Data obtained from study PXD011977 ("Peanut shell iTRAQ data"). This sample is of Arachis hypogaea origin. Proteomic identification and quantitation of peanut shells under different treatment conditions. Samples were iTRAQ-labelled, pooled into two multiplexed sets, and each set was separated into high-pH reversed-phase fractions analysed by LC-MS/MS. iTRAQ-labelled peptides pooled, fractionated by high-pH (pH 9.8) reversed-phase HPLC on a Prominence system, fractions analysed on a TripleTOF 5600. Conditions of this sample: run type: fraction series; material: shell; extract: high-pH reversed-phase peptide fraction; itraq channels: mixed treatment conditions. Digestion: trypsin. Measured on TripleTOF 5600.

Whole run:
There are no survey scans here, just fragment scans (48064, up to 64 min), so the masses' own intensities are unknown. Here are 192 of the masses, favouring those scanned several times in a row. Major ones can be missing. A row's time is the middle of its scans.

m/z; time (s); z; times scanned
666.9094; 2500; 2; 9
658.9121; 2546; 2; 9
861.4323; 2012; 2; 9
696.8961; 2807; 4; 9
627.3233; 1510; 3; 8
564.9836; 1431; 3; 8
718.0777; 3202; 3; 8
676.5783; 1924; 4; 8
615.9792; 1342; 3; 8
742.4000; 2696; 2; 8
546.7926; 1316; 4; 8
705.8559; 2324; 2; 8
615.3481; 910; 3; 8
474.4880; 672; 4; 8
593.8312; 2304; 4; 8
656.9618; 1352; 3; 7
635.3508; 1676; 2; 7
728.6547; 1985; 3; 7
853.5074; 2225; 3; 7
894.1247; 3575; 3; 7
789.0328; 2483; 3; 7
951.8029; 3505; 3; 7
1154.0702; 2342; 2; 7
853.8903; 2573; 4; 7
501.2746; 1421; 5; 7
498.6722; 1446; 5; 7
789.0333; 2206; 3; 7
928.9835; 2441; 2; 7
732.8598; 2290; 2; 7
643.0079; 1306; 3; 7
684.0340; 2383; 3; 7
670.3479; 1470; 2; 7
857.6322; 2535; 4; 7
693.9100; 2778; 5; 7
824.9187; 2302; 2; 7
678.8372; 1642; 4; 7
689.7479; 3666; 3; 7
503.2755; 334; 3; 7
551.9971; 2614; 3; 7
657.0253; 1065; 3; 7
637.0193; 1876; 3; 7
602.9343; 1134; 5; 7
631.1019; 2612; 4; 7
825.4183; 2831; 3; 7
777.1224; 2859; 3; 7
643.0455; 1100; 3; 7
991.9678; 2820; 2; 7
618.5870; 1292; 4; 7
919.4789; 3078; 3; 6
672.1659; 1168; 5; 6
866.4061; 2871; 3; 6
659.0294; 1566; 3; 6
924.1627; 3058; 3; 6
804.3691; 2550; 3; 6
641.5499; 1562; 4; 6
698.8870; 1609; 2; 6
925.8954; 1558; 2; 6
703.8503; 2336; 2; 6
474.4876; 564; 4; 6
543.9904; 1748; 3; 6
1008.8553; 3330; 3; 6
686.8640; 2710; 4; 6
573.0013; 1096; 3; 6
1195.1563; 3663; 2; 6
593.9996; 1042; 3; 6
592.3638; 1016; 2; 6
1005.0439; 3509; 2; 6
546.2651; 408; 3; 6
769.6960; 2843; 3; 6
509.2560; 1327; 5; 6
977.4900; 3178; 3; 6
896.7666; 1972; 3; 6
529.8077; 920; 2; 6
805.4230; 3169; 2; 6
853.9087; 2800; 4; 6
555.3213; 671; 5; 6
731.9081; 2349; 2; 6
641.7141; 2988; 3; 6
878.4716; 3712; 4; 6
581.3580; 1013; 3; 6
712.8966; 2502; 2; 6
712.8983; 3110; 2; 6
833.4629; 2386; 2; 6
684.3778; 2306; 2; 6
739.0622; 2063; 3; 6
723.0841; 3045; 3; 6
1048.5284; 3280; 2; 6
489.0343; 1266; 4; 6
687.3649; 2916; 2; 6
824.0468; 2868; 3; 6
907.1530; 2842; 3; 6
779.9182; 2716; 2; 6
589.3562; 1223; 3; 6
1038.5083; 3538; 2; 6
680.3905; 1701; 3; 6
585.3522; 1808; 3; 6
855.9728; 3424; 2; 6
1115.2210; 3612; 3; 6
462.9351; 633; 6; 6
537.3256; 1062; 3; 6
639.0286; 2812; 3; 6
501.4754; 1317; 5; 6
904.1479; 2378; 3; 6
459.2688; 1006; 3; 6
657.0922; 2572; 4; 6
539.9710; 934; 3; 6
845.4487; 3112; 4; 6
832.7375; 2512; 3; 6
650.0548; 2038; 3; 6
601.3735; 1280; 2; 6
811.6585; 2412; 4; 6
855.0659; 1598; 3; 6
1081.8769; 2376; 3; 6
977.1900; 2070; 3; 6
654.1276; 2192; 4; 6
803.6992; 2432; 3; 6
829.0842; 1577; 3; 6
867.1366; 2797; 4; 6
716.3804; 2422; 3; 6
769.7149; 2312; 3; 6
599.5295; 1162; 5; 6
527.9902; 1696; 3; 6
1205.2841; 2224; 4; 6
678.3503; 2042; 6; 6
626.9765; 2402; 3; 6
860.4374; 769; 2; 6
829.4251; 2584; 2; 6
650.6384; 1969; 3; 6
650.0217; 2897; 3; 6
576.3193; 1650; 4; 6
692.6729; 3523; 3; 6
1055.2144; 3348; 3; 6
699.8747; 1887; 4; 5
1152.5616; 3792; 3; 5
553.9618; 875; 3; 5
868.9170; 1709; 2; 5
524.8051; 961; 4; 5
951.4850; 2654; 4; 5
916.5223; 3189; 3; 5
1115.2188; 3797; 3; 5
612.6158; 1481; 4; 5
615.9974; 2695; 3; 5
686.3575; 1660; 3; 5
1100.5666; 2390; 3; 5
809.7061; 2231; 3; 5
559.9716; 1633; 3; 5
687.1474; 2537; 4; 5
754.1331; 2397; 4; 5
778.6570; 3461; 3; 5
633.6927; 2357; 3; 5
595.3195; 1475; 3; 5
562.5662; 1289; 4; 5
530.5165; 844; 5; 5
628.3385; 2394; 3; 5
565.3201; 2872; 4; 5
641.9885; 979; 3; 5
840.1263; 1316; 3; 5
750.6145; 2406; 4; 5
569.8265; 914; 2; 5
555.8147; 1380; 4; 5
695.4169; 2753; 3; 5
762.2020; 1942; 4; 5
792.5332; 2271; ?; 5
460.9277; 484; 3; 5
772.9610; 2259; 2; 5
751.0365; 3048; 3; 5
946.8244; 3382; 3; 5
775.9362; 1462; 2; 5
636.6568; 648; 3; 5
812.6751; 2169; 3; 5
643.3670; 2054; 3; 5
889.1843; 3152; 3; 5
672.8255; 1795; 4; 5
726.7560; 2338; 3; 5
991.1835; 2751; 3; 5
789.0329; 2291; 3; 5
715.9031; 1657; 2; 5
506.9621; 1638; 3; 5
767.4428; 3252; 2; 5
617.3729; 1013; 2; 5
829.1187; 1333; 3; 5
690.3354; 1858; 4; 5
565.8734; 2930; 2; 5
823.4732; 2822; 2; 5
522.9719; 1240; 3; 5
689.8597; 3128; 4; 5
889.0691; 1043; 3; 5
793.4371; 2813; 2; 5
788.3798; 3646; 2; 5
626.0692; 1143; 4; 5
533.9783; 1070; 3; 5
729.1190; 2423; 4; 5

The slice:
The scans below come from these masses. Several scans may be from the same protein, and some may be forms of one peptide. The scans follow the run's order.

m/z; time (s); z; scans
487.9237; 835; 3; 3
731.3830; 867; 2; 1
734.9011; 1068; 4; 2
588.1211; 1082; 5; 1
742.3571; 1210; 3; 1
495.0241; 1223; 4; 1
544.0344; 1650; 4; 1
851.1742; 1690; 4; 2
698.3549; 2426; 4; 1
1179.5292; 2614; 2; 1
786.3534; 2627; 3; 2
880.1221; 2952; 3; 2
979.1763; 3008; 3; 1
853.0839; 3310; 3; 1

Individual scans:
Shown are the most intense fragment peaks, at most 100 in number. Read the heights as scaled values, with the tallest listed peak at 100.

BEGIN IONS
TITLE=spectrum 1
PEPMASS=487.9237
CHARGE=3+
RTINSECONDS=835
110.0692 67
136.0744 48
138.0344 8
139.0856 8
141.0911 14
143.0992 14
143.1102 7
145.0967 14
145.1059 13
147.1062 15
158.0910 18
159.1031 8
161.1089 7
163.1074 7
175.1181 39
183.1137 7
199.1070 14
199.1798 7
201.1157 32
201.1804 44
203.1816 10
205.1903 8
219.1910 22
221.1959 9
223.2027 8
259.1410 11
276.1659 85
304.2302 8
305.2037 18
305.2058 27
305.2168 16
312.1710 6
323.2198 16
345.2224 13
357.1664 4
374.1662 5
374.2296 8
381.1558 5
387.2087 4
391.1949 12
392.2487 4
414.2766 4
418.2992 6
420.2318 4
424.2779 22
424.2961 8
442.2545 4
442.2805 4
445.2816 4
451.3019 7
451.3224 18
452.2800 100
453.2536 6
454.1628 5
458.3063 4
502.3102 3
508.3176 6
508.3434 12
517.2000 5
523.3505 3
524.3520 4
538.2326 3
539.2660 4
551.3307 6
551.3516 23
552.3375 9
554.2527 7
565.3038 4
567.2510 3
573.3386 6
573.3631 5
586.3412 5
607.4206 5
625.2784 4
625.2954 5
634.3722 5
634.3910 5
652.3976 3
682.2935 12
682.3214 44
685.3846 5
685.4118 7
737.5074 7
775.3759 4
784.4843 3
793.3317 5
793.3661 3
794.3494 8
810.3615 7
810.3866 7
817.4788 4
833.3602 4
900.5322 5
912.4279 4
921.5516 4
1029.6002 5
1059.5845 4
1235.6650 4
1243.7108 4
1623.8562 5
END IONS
Peak labels:
m/z 175.1181: y1 +R
m/z 276.1659: y2 +T
m/z 391.1949: y3 +D
m/z 554.2527: y4 +Y
m/z 625.2954: y5 +A
m/z 682.3214: y6 +G
m/z 810.3866: y7 +Q
m/z 452.2800: b1 +[+304.2054]-F
m/z 551.3516: b2 +V
m/z 652.3976: b3 +T
m/z 158.0910: y1-NH3
m/z 259.1410: y2-NH3
m/z 374.1662: y3-NH3
m/z 793.3317: y7-NH3
m/z 634.3910: b3-H2O
m/z 424.2779: a1
m/z 523.3505: a2
m/z 136.0744: imm Y
Candidate: [+304.2054]-FVTQGAYDTR (almost certain)
Protein: PPC domain-containing protein (Ahy_B04g073551, A0A444ZQT9)

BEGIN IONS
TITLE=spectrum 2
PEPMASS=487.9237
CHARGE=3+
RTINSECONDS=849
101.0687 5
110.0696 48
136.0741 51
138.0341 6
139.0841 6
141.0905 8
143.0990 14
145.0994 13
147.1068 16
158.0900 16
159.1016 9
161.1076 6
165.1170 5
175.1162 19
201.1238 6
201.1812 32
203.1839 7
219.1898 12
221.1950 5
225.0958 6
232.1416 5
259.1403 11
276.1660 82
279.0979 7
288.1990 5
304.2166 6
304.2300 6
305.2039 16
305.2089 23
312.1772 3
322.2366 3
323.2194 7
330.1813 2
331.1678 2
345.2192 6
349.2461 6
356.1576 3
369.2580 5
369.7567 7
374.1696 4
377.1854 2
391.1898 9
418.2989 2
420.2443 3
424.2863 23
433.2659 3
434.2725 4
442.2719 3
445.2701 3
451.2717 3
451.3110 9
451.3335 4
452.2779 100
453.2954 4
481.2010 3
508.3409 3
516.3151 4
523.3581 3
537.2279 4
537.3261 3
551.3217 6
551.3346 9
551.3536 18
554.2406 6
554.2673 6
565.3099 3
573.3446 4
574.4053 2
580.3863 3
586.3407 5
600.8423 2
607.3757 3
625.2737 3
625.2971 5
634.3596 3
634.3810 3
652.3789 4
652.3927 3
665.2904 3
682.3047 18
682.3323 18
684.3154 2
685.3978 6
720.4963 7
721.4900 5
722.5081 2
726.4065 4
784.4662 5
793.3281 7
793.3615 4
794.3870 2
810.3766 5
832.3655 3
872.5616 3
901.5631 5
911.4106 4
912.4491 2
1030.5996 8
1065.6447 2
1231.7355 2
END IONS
The same precursor as scan 1 and at about the same time. Shared peaks include that scan's b1, b2, b3, y1, y2, y3, y5 and y7.
Peak labels:
m/z 175.1162: y1 +R
m/z 276.1660: y2 +T
m/z 391.1898: y3 +D
m/z 554.2673: y4 +Y
m/z 625.2971: y5 +A
m/z 682.3047: y6 +G
m/z 810.3766: y7 +Q
m/z 911.4106: y8 +T
m/z 452.2779: b1 +[+304.2054]-F
m/z 551.3536: b2 +V
m/z 652.3927: b3 +T
m/z 158.0900: y1-NH3
m/z 259.1403: y2-NH3
m/z 374.1696: y3-NH3
m/z 537.2279: y4-NH3
m/z 665.2904: y6-NH3
m/z 793.3615: y7-NH3
m/z 634.3810: b3-H2O
m/z 424.2863: a1
m/z 523.3581: a2
m/z 201.1238: int. VT
m/z 279.0979: int. YD
m/z 101.0687: imm Q
m/z 136.0741: imm Y
m/z 305.2089: cleaved tag
Candidate: [+304.2054]-FVTQGAYDTR (almost certain)
Protein: PPC domain-containing protein (Ahy_B04g073551, A0A444ZQT9)

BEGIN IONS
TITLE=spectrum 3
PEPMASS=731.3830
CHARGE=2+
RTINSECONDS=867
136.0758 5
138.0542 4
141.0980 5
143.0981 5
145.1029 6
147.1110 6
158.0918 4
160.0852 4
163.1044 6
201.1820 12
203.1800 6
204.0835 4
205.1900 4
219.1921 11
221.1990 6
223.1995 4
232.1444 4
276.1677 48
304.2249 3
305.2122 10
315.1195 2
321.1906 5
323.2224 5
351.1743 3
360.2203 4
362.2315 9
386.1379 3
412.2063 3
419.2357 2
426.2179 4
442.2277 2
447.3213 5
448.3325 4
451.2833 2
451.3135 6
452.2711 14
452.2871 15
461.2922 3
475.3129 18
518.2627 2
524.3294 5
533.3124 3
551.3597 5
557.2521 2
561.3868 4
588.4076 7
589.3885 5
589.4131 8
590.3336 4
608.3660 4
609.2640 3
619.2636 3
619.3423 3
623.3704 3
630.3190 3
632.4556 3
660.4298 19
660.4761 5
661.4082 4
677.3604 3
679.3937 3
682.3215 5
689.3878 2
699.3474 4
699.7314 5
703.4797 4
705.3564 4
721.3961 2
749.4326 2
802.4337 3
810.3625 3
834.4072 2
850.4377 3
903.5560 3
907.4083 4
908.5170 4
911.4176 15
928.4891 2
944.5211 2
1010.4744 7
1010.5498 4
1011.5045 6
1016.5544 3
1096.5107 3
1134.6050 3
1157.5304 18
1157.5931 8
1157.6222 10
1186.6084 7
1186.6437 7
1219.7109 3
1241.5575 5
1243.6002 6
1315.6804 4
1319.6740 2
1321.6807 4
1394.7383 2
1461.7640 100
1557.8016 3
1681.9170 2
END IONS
Same neutral mass as scan 1, in a different charge state. Shared peaks include scan 1's b1, b2, y2 and y6.
Peak labels:
m/z 276.1677: y2 +TR
m/z 682.3215: y6
m/z 810.3625: y7 +Q
m/z 911.4176: y8 +T
m/z 1010.4744: y9 +V
m/z 452.2871: b1 +[+304.2054]-F
m/z 551.3597: b2 +V
m/z 908.5170: b6
m/z 1186.6084: b8 +YD
m/z 158.0918: y1-NH3
m/z 1461.7640: parent
m/z 136.0758: imm Y
m/z 305.2122: cleaved tag
Candidate: [+304.2054]-FVTQGAYDTR (almost certain)
Protein: PPC domain-containing protein (Ahy_B04g073551, A0A444ZQT9)

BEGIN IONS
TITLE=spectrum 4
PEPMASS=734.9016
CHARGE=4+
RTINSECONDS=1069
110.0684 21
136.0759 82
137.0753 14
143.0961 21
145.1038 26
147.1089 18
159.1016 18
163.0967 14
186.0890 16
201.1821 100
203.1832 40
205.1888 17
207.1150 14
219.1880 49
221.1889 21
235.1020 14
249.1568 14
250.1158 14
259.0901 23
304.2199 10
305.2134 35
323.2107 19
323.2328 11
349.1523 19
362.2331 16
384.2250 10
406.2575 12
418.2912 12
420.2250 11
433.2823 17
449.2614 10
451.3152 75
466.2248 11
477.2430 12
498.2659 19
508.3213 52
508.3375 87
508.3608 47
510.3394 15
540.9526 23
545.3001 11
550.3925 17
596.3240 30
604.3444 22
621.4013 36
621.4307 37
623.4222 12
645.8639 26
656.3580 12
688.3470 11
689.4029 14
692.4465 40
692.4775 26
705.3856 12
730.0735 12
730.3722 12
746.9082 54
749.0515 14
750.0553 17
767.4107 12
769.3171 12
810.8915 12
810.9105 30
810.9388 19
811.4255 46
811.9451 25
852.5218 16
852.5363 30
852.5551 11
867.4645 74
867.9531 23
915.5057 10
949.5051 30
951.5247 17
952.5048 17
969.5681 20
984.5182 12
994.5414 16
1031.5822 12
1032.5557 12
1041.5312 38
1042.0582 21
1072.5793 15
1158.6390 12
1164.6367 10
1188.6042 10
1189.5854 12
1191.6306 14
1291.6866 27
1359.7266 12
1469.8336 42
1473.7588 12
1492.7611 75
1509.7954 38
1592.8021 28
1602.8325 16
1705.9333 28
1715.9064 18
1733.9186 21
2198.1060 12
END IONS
Peak labels:
m/z 451.3152: y1 +K[+304.2054]
m/z 508.3375: y2 +G
m/z 621.4307: y3 +I
m/z 969.5681: y6 +NYA
m/z 852.5363: b2 +[+304.2054]-K[+304.2054]D
m/z 596.3240: b5++ +HSD
m/z 645.8639: b6++ +V
m/z 1492.7611: b8 +SN[+0.9840]
m/z 746.9082: b8++
m/z 498.2659: b8+++
m/z 810.9388: b9++ +Q
m/z 540.9526: b9+++
m/z 1733.9186: b10 +L
m/z 867.4645: b10++
m/z 984.5182: b12++ +YA
m/z 1041.5312: b13++ +N
m/z 749.0515: b14+++ +Y
m/z 1359.7266: b7-H2O
m/z 1602.8325: b9-H2O
m/z 1715.9064: b10-H2O
m/z 1705.9333: a10
m/z 349.1523: int. YAN
m/z 110.0684: imm H
m/z 136.0759: imm Y
m/z 305.2134: cleaved tag
Candidate: [+304.2054]-K[+304.2054]DHSDVSN[+0.9840]QLYANYAIGK[+304.2054] (more likely than not) / [+304.2054]-K[+304.2054]DHSDVSNQ[+0.9840]LYANYAIGK[+304.2054] (less likely)
These differ only in where the modification sits.
Protein: PPC domain-containing protein (Ahy_B04g073551, A0A444ZQT9)

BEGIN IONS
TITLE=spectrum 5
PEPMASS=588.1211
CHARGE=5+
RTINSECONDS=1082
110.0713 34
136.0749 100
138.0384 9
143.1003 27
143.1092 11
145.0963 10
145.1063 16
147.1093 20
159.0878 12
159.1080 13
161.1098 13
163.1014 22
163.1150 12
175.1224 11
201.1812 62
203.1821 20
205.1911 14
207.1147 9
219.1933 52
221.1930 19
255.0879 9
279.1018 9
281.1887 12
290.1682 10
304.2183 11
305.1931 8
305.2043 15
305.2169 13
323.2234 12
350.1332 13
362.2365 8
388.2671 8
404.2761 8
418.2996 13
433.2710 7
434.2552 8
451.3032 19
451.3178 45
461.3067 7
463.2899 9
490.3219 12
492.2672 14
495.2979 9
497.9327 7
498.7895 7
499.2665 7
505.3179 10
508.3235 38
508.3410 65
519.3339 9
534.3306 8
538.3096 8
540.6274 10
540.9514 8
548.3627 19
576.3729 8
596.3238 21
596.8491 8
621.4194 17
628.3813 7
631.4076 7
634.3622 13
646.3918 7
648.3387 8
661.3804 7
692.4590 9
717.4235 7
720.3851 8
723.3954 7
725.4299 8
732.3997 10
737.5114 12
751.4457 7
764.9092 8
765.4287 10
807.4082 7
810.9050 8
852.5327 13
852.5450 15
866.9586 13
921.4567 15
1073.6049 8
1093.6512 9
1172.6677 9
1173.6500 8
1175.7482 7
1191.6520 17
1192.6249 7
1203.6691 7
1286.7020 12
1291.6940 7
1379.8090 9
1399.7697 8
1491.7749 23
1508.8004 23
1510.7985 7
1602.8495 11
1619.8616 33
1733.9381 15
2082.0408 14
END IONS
Peak labels:
m/z 451.3178: y1 +K[+304.2054]
m/z 508.3410: y2 +G
m/z 621.4194: y3 +I
m/z 692.4590: y4 +A
m/z 1203.6691: y8
m/z 737.5114: b1 +[+304.2054]-K[+304.2054]
m/z 852.5450: b2 +D
m/z 495.2979: b3++ +H
m/z 1191.6520: b5 +SD
m/z 596.3238: b5++
m/z 1491.7749: b8 +VSN
m/z 497.9327: b8+++
m/z 1619.8616: b9 +Q
m/z 540.6274: b9+++
m/z 866.9586: b10++ +L
m/z 1173.6500: b5-H2O
m/z 1602.8495: b9-NH3
m/z 110.0713: imm H
m/z 136.0749: imm Y
Candidate: [+304.2054]-K[+304.2054]DHSDVSNQLYANYAIGK[+304.2054] via the M+1 peak (about even) / [+304.2054]-K[+304.2054]DHSDVSNQLYAN[+0.9840]YAIGK[+304.2054] (less likely) / [+304.2054]-K[+304.2054]DHSDVSN[+0.9840]QLYANYAIGK[+304.2054] (less likely)
Protein: PPC domain-containing protein (Ahy_B04g073551, A0A444ZQT9), if the peptide is right

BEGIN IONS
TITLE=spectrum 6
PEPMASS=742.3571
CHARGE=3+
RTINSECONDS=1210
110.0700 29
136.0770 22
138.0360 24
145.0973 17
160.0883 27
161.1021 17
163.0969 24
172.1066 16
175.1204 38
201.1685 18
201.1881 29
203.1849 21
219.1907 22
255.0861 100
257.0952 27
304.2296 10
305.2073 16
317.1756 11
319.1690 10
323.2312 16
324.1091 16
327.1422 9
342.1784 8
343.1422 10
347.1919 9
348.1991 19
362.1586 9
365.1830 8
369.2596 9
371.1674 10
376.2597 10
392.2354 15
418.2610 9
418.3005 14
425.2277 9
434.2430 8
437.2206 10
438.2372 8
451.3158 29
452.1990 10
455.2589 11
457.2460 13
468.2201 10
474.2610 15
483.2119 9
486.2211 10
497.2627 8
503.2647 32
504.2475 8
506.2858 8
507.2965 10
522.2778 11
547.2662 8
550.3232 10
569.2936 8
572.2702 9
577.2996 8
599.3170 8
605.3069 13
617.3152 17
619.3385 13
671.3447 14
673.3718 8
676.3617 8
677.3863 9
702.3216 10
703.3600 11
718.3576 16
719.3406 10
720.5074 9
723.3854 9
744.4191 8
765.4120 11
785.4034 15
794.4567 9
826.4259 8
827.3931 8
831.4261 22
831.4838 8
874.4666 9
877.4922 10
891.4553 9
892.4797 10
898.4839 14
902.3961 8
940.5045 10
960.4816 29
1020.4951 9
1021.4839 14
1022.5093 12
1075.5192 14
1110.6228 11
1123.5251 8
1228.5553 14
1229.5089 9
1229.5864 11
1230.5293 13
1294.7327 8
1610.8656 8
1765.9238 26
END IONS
Peak labels:
m/z 175.1204: y1 +R
m/z 319.1690: y3 +GS
m/z 160.0883: y3++
m/z 503.2647: y5 +PS
m/z 617.3152: y6 +N
m/z 718.3576: y7 +T
m/z 831.4261: y8 +I
m/z 960.4816: y9 +E
m/z 1075.5192: y10 +D
m/z 550.3232: b4
m/z 765.4120: b6 +NT
m/z 1022.5093: b8 +EQ
m/z 486.2211: y5-NH3
m/z 110.0700: imm H
Candidate: WLHLNTEQQDEITNPSGSR (almost certain)
Protein: SLH domain-containing protein (Ahy_B05g073956, A0A444YXI4)

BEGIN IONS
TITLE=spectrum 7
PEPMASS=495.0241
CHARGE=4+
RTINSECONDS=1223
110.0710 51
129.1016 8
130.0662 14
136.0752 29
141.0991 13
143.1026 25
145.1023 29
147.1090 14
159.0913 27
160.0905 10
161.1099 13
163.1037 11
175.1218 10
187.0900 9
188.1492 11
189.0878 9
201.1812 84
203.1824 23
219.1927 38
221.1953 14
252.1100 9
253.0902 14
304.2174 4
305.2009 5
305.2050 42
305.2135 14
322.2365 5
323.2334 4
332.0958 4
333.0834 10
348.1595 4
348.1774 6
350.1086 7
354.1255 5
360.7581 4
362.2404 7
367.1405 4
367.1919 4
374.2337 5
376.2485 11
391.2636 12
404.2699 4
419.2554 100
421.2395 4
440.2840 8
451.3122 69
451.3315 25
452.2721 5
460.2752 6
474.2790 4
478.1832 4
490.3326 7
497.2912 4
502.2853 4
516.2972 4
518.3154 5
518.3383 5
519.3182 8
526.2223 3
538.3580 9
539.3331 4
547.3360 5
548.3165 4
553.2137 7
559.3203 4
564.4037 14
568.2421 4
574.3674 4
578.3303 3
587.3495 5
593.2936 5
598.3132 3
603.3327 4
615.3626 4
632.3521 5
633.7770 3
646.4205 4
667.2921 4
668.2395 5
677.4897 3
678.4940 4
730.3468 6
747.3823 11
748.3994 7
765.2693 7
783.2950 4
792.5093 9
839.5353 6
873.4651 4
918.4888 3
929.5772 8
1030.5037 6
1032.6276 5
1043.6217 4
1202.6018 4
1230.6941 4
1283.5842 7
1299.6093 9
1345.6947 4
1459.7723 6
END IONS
Peak labels:
m/z 451.3122: y1 +K[+304.2054]
m/z 564.4037: y2 +L
m/z 677.4897: y3 +L
m/z 792.5093: y4 +D
m/z 929.5772: y5 +H
m/z 1043.6217: y6 +N
m/z 615.3626: y7++ +W
m/z 419.2554: b1 +[+304.2054]-N
m/z 518.3154: b2 +V
m/z 747.3823: b4 +ND
m/z 1299.6093: b8
m/z 1030.5037: b6-NH3
m/z 391.2636: a1
m/z 490.3326: a2
m/z 553.2137: int. DWNH
m/z 110.0710: imm H
m/z 159.0913: imm W
m/z 305.2135: cleaved tag
m/z 519.3182: b2 isotope
m/z 678.4940: y3 isotope
Candidate: [+304.2054]-NVNDWNHDLLK[+304.2054] via the M+1 peak (almost certain)
Protein: ER membrane protein complex subunit 1 (Ahy_A10g048168, A0A445B4I2)

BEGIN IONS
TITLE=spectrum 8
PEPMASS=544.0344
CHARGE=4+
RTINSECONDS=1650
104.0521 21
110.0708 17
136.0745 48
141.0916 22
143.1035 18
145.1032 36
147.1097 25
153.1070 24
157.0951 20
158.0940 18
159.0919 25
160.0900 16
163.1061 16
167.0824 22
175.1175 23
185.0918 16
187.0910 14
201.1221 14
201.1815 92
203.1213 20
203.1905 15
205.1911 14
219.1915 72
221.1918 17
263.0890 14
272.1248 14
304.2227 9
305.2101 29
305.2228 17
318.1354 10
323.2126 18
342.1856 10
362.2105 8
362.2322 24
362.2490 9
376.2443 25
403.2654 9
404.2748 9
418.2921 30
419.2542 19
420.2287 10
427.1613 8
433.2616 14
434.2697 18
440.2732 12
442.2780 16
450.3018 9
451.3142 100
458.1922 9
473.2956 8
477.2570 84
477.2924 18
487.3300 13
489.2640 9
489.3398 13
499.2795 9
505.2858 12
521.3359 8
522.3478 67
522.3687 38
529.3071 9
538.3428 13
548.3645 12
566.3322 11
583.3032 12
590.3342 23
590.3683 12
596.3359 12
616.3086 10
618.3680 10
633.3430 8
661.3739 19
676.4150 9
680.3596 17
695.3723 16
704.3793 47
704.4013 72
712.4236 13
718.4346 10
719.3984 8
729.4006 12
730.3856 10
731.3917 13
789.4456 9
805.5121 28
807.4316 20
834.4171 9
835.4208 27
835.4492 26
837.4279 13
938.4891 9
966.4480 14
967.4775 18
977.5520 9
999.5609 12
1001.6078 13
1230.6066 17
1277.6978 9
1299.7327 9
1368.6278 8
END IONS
Peak labels:
m/z 451.3142: y1 +K[+304.2054]
m/z 522.3478: y2 +A
m/z 805.5121: y5 +PSV
m/z 403.2654: y5++
m/z 977.5520: y7 +GD
m/z 362.2322: b1 +[+304.2054]-G
m/z 477.2570: b2 +D
m/z 590.3342: b3 +I
m/z 704.3793: b4 +N
m/z 835.4208: b5 +M
m/z 966.4480: b6 +M
m/z 1368.6278: b10
m/z 807.4316: a5
m/z 104.0521: imm M
m/z 305.2101: cleaved tag
Candidate: [+304.2054]-GDINMMMVGDPSVAK[+304.2054] (almost certain)
Protein: DNA replication licensing factor MCM3 (Ahy_A03g010419, A0A445DM54)

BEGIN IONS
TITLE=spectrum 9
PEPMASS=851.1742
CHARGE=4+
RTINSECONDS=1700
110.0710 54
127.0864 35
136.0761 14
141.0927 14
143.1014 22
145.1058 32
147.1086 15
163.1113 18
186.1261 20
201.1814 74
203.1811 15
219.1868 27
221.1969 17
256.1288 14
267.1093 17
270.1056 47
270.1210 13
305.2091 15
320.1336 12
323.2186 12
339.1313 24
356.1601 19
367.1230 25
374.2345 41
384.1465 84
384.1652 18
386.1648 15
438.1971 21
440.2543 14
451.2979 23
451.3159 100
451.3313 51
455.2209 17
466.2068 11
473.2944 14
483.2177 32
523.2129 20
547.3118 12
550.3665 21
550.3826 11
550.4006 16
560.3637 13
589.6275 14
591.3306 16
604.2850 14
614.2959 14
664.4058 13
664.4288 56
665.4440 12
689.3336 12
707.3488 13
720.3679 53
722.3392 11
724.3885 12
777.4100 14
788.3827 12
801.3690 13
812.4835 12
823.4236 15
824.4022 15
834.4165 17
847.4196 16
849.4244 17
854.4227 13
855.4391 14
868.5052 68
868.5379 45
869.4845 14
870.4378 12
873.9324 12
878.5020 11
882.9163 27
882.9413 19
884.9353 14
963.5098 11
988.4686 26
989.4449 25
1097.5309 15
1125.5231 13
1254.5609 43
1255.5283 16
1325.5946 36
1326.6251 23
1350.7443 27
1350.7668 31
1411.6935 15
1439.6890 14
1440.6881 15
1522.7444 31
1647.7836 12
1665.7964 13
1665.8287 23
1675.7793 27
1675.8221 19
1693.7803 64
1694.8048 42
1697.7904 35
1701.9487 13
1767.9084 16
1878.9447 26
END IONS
Peak labels: no ion series assigned
Candidate: unknown

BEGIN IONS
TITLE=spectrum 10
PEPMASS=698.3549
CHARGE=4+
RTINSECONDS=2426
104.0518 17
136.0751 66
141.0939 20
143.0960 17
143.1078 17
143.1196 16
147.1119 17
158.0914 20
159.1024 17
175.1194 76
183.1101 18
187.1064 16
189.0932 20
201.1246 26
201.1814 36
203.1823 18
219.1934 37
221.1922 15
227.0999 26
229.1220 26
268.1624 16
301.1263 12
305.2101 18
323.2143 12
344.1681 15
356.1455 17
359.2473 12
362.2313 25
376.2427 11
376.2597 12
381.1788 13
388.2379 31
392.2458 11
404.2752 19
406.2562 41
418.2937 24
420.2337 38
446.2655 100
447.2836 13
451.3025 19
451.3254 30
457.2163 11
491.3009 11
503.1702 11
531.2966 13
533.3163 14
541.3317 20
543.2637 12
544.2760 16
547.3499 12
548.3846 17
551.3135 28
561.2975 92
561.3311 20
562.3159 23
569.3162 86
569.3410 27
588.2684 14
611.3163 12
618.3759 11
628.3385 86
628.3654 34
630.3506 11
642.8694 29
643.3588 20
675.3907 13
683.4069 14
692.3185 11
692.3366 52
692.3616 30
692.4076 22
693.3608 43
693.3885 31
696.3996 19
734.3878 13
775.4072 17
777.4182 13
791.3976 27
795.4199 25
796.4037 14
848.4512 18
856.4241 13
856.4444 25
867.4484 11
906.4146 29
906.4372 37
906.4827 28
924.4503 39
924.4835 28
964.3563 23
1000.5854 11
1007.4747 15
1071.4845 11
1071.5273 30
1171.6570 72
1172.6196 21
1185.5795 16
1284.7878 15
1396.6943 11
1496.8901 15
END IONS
Peak labels:
m/z 175.1194: y1 +R
m/z 359.2473: y3 +IA
m/z 446.2655: y4 +S
m/z 561.2975: y5 +N[+0.9840]
m/z 692.3366: y6 +M
m/z 791.3976: y7 +V
m/z 906.4372: y8 +D
m/z 406.2562: b1 +[+304.2054]-T
m/z 569.3162: b2 +Y
m/z 795.4199: b4 +PE
m/z 924.4503: b5 +E
m/z 1071.4845: b6 +M[+15.9949]
m/z 158.0914: y1-NH3
m/z 544.2760: y5-NH3
m/z 551.3135: b2-H2O
m/z 777.4182: b4-H2O
m/z 541.3317: a2
m/z 356.1455: int. PEE
m/z 104.0518: imm M
m/z 136.0751: imm Y
m/z 305.2101: cleaved tag
Candidate: [+304.2054]-TYPEEM[+15.9949]IQTGISTIDVMN[+0.9840]SIAR (almost certain)
Protein: PPC domain-containing protein (Ahy_B04g073551, A0A444ZQT9)

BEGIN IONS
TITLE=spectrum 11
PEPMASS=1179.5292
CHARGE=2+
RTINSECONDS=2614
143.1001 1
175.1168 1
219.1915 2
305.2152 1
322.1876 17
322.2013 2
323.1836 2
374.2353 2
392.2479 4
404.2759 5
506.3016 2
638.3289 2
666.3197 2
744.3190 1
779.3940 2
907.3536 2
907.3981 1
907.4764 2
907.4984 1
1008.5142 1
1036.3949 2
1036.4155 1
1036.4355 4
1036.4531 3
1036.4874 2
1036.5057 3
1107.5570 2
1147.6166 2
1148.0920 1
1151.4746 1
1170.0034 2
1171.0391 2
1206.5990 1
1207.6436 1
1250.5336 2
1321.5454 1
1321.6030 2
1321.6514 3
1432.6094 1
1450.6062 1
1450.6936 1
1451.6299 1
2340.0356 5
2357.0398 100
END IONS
Peak labels:
m/z 175.1168: y1 +R
m/z 322.1876: y2 +F
m/z 744.3190: y5 +C[+57.0215]FD
m/z 1036.4155: y7 +EY
m/z 1250.5336: y9 +VD
m/z 1321.5454: y10 +A
m/z 1450.6062: y11 +E
m/z 392.2479: b1 +[+304.2054]-S
m/z 666.3197: b3 +NC[+57.0215]
m/z 779.3940: b4 +I
m/z 907.4764: b5 +Q
m/z 1036.5057: b6 +E
m/z 1107.5570: b7 +A
m/z 1206.5990: b8 +V
m/z 1321.6514: b9 +D
m/z 1450.6936: b10 +E
m/z 1432.6094: y11-H2O
m/z 638.3289: a3
m/z 1008.5142: a6
m/z 1170.0034: parent-H2O++
m/z 305.2152: cleaved tag
Candidate: [+304.2054]-SNC[+57.0215]IQEAVDEYC[+57.0215]FDFR via the M+1 peak (almost certain)
Protein: ER membrane protein complex subunit 1 (Ahy_A10g048168, A0A445B4I2)

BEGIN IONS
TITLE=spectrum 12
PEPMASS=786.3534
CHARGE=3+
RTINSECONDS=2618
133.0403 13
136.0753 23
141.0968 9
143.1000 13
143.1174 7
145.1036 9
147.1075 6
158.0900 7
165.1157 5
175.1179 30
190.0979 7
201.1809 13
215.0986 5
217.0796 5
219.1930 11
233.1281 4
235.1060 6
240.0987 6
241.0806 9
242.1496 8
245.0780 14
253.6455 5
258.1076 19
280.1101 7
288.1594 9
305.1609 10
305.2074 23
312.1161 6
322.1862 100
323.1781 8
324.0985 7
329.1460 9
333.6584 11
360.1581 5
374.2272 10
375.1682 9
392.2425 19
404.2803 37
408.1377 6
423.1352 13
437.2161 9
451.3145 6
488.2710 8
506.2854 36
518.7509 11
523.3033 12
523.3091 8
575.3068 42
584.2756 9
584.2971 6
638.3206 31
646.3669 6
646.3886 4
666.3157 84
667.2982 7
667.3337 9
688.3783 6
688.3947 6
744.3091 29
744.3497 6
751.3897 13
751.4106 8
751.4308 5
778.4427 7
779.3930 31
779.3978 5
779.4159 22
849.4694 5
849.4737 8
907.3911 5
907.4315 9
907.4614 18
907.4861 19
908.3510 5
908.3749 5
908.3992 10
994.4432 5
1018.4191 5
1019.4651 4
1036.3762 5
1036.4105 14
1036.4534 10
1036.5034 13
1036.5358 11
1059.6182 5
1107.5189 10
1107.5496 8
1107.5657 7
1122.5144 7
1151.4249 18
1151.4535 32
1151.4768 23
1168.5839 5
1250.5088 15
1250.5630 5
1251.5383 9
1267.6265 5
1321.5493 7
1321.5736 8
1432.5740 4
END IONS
Peak labels:
m/z 175.1179: y1 +R
m/z 322.1862: y2 +F
m/z 437.2161: y3 +D
m/z 584.2756: y4 +F
m/z 744.3091: y5 +C[+57.0215]
m/z 1036.4105: y7 +EY
m/z 1151.4535: y8 +D
m/z 1250.5088: y9 +V
m/z 1321.5493: y10 +A
m/z 392.2425: b1 +[+304.2054]-S
m/z 506.2854: b2 +N
m/z 666.3157: b3 +C[+57.0215]
m/z 779.3978: b4 +I
m/z 907.4614: b5 +Q
m/z 1036.5034: b6 +E
m/z 1107.5496: b7 +A
m/z 158.0900: y1-NH3
m/z 305.1609: y2-NH3
m/z 1018.4191: y7-H2O
m/z 1432.5740: y11-H2O
m/z 488.2710: b2-H2O
m/z 1019.4651: b6-NH3
m/z 638.3206: a3
m/z 217.0796: int. DE-CO
m/z 240.0987: int. QE-H2O
m/z 242.1496: int. IQ
m/z 245.0780: int. DE
m/z 258.1076: int. QE
m/z 324.0985: int. YC[+57.0215]
m/z 329.1460: int. QEA
m/z 408.1377: int. DEY
m/z 136.0753: imm Y
Candidate: [+304.2054]-SNC[+57.0215]IQEAVDEYC[+57.0215]FDFR (almost certain)
Protein: ER membrane protein complex subunit 1 (Ahy_A10g048168, A0A445B4I2)

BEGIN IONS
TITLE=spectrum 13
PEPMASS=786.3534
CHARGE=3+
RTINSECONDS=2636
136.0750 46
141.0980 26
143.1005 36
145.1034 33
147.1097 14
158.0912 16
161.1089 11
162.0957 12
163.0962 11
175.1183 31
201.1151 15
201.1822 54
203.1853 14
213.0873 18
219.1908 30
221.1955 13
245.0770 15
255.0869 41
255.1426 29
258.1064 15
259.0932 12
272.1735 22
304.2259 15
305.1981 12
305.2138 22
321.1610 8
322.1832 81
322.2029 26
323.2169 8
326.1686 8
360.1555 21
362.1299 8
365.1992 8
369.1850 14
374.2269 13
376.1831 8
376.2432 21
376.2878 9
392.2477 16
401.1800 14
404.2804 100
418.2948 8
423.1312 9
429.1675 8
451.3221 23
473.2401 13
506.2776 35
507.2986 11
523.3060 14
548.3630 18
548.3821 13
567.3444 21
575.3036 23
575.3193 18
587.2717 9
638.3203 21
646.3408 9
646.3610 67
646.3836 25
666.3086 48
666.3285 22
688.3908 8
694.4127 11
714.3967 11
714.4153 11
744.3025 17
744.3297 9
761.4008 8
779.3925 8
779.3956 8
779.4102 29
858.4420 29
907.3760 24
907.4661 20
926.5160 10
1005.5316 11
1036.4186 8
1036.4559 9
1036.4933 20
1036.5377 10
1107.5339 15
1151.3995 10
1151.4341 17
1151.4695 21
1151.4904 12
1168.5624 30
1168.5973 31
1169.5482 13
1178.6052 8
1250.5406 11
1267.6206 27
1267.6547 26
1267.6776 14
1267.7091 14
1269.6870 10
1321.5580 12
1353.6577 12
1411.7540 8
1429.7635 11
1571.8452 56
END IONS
Same precursor as scan 12 and at about the same time. Recurring here: that scan's b6, b7, y1, y2, y5, y7, y8 and y10.
Peak labels:
m/z 175.1183: y1 +R
m/z 322.1832: y2 +F
m/z 744.3025: y5 +C[+57.0215]FD
m/z 907.3760: y6 +Y
m/z 1036.4186: y7 +E
m/z 1151.4341: y8 +D
m/z 1321.5580: y10 +AV
m/z 392.2477: b1 +[+304.2054]-S
m/z 506.2776: b2 +N
m/z 666.3086: b3 +C[+57.0215]
m/z 779.3956: b4 +I
m/z 907.4661: b5 +Q
m/z 1036.4933: b6 +E
m/z 1107.5339: b7 +A
m/z 158.0912: y1-NH3
m/z 761.4008: b4-H2O
m/z 638.3203: a3
m/z 423.1312: int. C[+57.0215]FD
m/z 136.0750: imm Y
Candidate: [+304.2054]-SNC[+57.0215]IQEAVDEYC[+57.0215]FDFR (almost certain)
Protein: ER membrane protein complex subunit 1 (Ahy_A10g048168, A0A445B4I2)

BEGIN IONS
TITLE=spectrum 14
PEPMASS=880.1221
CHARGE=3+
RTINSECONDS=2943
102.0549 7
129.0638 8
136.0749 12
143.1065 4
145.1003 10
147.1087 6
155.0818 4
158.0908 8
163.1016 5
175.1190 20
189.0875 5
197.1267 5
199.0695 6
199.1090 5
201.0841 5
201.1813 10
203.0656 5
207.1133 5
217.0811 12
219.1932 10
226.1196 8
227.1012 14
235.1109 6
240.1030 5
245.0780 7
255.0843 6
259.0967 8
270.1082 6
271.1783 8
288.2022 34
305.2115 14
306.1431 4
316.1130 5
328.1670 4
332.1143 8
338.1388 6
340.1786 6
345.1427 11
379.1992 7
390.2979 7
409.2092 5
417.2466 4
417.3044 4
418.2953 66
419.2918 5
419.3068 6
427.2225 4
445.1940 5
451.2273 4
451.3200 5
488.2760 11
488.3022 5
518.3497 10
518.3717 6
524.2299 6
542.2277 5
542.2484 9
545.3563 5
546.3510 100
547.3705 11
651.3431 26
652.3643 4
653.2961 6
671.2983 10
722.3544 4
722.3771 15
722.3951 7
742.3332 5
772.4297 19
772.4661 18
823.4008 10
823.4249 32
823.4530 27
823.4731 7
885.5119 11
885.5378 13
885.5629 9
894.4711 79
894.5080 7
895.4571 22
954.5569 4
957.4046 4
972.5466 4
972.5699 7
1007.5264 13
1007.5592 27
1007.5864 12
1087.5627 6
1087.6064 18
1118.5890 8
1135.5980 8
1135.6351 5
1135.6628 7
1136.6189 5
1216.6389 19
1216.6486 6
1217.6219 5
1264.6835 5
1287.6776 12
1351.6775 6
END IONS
Peak labels:
m/z 175.1190: y1 +R
m/z 288.2022: y2 +L
m/z 417.2466: y3 +E
m/z 488.2760: y4 +A
m/z 651.3431: y5 +Y
m/z 722.3771: y6 +A
m/z 823.4249: y7 +T
m/z 894.4711: y8 +A
m/z 1007.5592: y9 +I
m/z 1135.5980: y10 +Q
m/z 1351.6775: y12 +SE
m/z 418.2953: b1 +[+304.2054]-I
m/z 546.3510: b2 +Q
m/z 885.5378: b5 +PEL
m/z 972.5699: b6 +S
m/z 1087.6064: b7 +D
m/z 1216.6389: b8 +E
m/z 1287.6776: b9 +A
m/z 158.0908: y1-NH3
m/z 271.1783: y2-NH3
m/z 1118.5890: y10-NH3
m/z 954.5569: b6-H2O
m/z 390.2979: a1
m/z 189.0875: int. SE-CO
m/z 199.0695: int. SE-H2O
m/z 199.1090: int. PE-CO
m/z 203.0656: int. SD
m/z 217.0811: int. SE
m/z 226.1196: int. QP
m/z 227.1012: int. PE
m/z 245.0780: int. DE
m/z 306.1431: int. AYA
m/z 316.1130: int. DEA
m/z 345.1427: int. SEQ
m/z 445.1940: int. ELSD
m/z 542.2484: int. PELSD
m/z 102.0549: imm E
m/z 136.0749: imm Y
m/z 305.2115: cleaved tag
Candidate: [+304.2054]-IQPELSDEASEQIATAYAELR (almost certain)
Protein: DNA replication licensing factor MCM3 (Ahy_A03g010419, A0A445DM54)

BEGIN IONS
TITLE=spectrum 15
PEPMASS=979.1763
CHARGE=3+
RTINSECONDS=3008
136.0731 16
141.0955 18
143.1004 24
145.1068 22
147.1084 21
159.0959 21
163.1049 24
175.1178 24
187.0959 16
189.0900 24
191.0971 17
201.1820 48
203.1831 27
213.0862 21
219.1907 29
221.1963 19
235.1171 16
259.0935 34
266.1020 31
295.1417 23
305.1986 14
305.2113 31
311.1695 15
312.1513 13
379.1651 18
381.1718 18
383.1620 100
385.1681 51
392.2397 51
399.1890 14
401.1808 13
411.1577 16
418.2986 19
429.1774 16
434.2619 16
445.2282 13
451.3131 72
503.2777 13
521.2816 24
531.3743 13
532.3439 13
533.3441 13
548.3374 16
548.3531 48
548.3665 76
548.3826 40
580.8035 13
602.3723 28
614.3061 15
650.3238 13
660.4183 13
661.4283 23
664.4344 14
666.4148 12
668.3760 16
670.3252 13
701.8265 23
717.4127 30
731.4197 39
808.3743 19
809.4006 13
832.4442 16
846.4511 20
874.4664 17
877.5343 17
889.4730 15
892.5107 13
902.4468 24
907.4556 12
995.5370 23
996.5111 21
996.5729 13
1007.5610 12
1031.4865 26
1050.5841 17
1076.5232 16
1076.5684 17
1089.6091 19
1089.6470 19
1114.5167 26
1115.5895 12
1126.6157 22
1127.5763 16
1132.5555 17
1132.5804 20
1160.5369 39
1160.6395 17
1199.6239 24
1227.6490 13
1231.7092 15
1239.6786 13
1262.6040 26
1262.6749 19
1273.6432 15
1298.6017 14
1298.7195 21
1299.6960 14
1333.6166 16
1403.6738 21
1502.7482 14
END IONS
Peak labels: no ion series assigned
Candidate: unidentified

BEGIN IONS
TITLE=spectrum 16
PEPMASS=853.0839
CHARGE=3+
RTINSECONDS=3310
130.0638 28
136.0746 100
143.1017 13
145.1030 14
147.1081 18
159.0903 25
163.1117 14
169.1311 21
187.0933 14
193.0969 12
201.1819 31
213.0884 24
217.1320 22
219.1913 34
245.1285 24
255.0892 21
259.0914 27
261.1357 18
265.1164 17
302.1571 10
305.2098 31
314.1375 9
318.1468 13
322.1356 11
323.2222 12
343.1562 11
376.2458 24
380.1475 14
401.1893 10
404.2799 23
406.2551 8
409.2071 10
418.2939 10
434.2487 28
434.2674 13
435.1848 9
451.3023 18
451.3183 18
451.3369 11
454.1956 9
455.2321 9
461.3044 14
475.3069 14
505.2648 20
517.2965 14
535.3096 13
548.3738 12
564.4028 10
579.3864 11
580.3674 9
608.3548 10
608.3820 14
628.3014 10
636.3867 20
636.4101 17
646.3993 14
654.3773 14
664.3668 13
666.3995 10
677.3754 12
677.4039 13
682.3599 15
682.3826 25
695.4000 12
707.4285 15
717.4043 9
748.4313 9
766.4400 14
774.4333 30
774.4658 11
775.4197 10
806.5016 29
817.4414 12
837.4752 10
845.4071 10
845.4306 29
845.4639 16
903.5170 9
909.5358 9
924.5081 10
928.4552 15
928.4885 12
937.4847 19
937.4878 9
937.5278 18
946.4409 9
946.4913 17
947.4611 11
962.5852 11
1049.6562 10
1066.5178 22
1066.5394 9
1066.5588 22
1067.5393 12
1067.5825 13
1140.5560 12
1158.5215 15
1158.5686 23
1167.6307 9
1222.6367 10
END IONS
Peak labels:
m/z 505.2648: y4
m/z 434.2487: b1 +[+304.2054]-E
m/z 535.3096: b2 +T
m/z 682.3826: b3 +F
m/z 845.4306: b4 +Y
m/z 946.4913: b5 +T
m/z 1158.5686: b7 +PD
m/z 517.2965: b2-H2O
m/z 664.3668: b3-H2O
m/z 928.4552: b5-H2O
m/z 1140.5560: b7-H2O
m/z 406.2551: a1
m/z 654.3773: a3
m/z 817.4414: a4
m/z 314.1375: int. TPD
m/z 380.1475: int. YTD
m/z 409.2071: int. PDPV
m/z 136.0746: imm Y
Candidate: [+304.2054]-ETFYTPDPVVGYTDYPFLE (highly likely)
Protein: NADH:flavin oxidoreductase/NADH oxidase N-terminal domain-containing protein (Ahy_B06g085741, A0A444YVF5)

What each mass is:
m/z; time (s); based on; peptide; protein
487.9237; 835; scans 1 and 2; [+304.2054]-FVTQGAYDTR; PPC domain-containing protein (A0A444ZQT9)
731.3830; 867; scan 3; [+304.2054]-FVTQGAYDTR; PPC domain-containing protein (A0A444ZQT9)
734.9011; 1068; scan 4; [+304.2054]-K[+304.2054]DHSDVSN[+0.9840]QLYANYAIGK[+304.2054] (site uncertain); PPC domain-containing protein (A0A444ZQT9)
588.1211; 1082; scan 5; [+304.2054]-K[+304.2054]DHSDVSNQLYANYAIGK[+304.2054] via the M+1 peak (only a guess); PPC domain-containing protein (A0A444ZQT9), if the peptide is right
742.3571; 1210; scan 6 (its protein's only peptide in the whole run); WLHLNTEQQDEITNPSGSR; SLH domain-containing protein (A0A444YXI4) (rests on one peptide)
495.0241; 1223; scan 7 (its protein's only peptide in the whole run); [+304.2054]-NVNDWNHDLLK[+304.2054] via the M+1 peak; ER membrane protein complex subunit 1 (A0A445B4I2) (rests on one peptide)
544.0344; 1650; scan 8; [+304.2054]-GDINMMMVGDPSVAK[+304.2054]; DNA replication licensing factor MCM3 (A0A445DM54)
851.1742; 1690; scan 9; unknown; -
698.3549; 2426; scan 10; [+304.2054]-TYPEEM[+15.9949]IQTGISTIDVMN[+0.9840]SIAR; PPC domain-containing protein (A0A444ZQT9)
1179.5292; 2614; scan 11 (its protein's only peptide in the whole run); [+304.2054]-SNC[+57.0215]IQEAVDEYC[+57.0215]FDFR via the M+1 peak; ER membrane protein complex subunit 1 (A0A445B4I2) (rests on one peptide)
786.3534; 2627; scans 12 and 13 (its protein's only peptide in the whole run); [+304.2054]-SNC[+57.0215]IQEAVDEYC[+57.0215]FDFR; ER membrane protein complex subunit 1 (A0A445B4I2) (rests on one peptide)
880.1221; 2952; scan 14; [+304.2054]-IQPELSDEASEQIATAYAELR; DNA replication licensing factor MCM3 (A0A445DM54)
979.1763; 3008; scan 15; unknown; -
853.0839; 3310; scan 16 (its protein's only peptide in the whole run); [+304.2054]-ETFYTPDPVVGYTDYPFLE; NADH:flavin oxidoreductase/NADH oxidase N-terminal domain-containing protein (A0A444YVF5) (rests on one peptide)

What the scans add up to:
- Scans 1, 2, 3, 4 and 10: 3 peptides of PPC domain-containing protein (Ahy_B04g073551, A0A444ZQT9). These scans cover residues 149-170, 422-439 and 471-480 of its 833 residues. Scan 5 may belong here too.
- Scans 7, 11, 12 and 13: 2 peptides of ER membrane protein complex subunit 1 (Ahy_A10g048168, A0A445B4I2). These scans cover residues 344-354 and 647-662 of its 981 residues.
- Scans 8 and 14: 2 peptides of DNA replication licensing factor MCM3 (Ahy_A03g010419, A0A445DM54). These scans cover residues 331-345 and 568-588 of its 776 residues.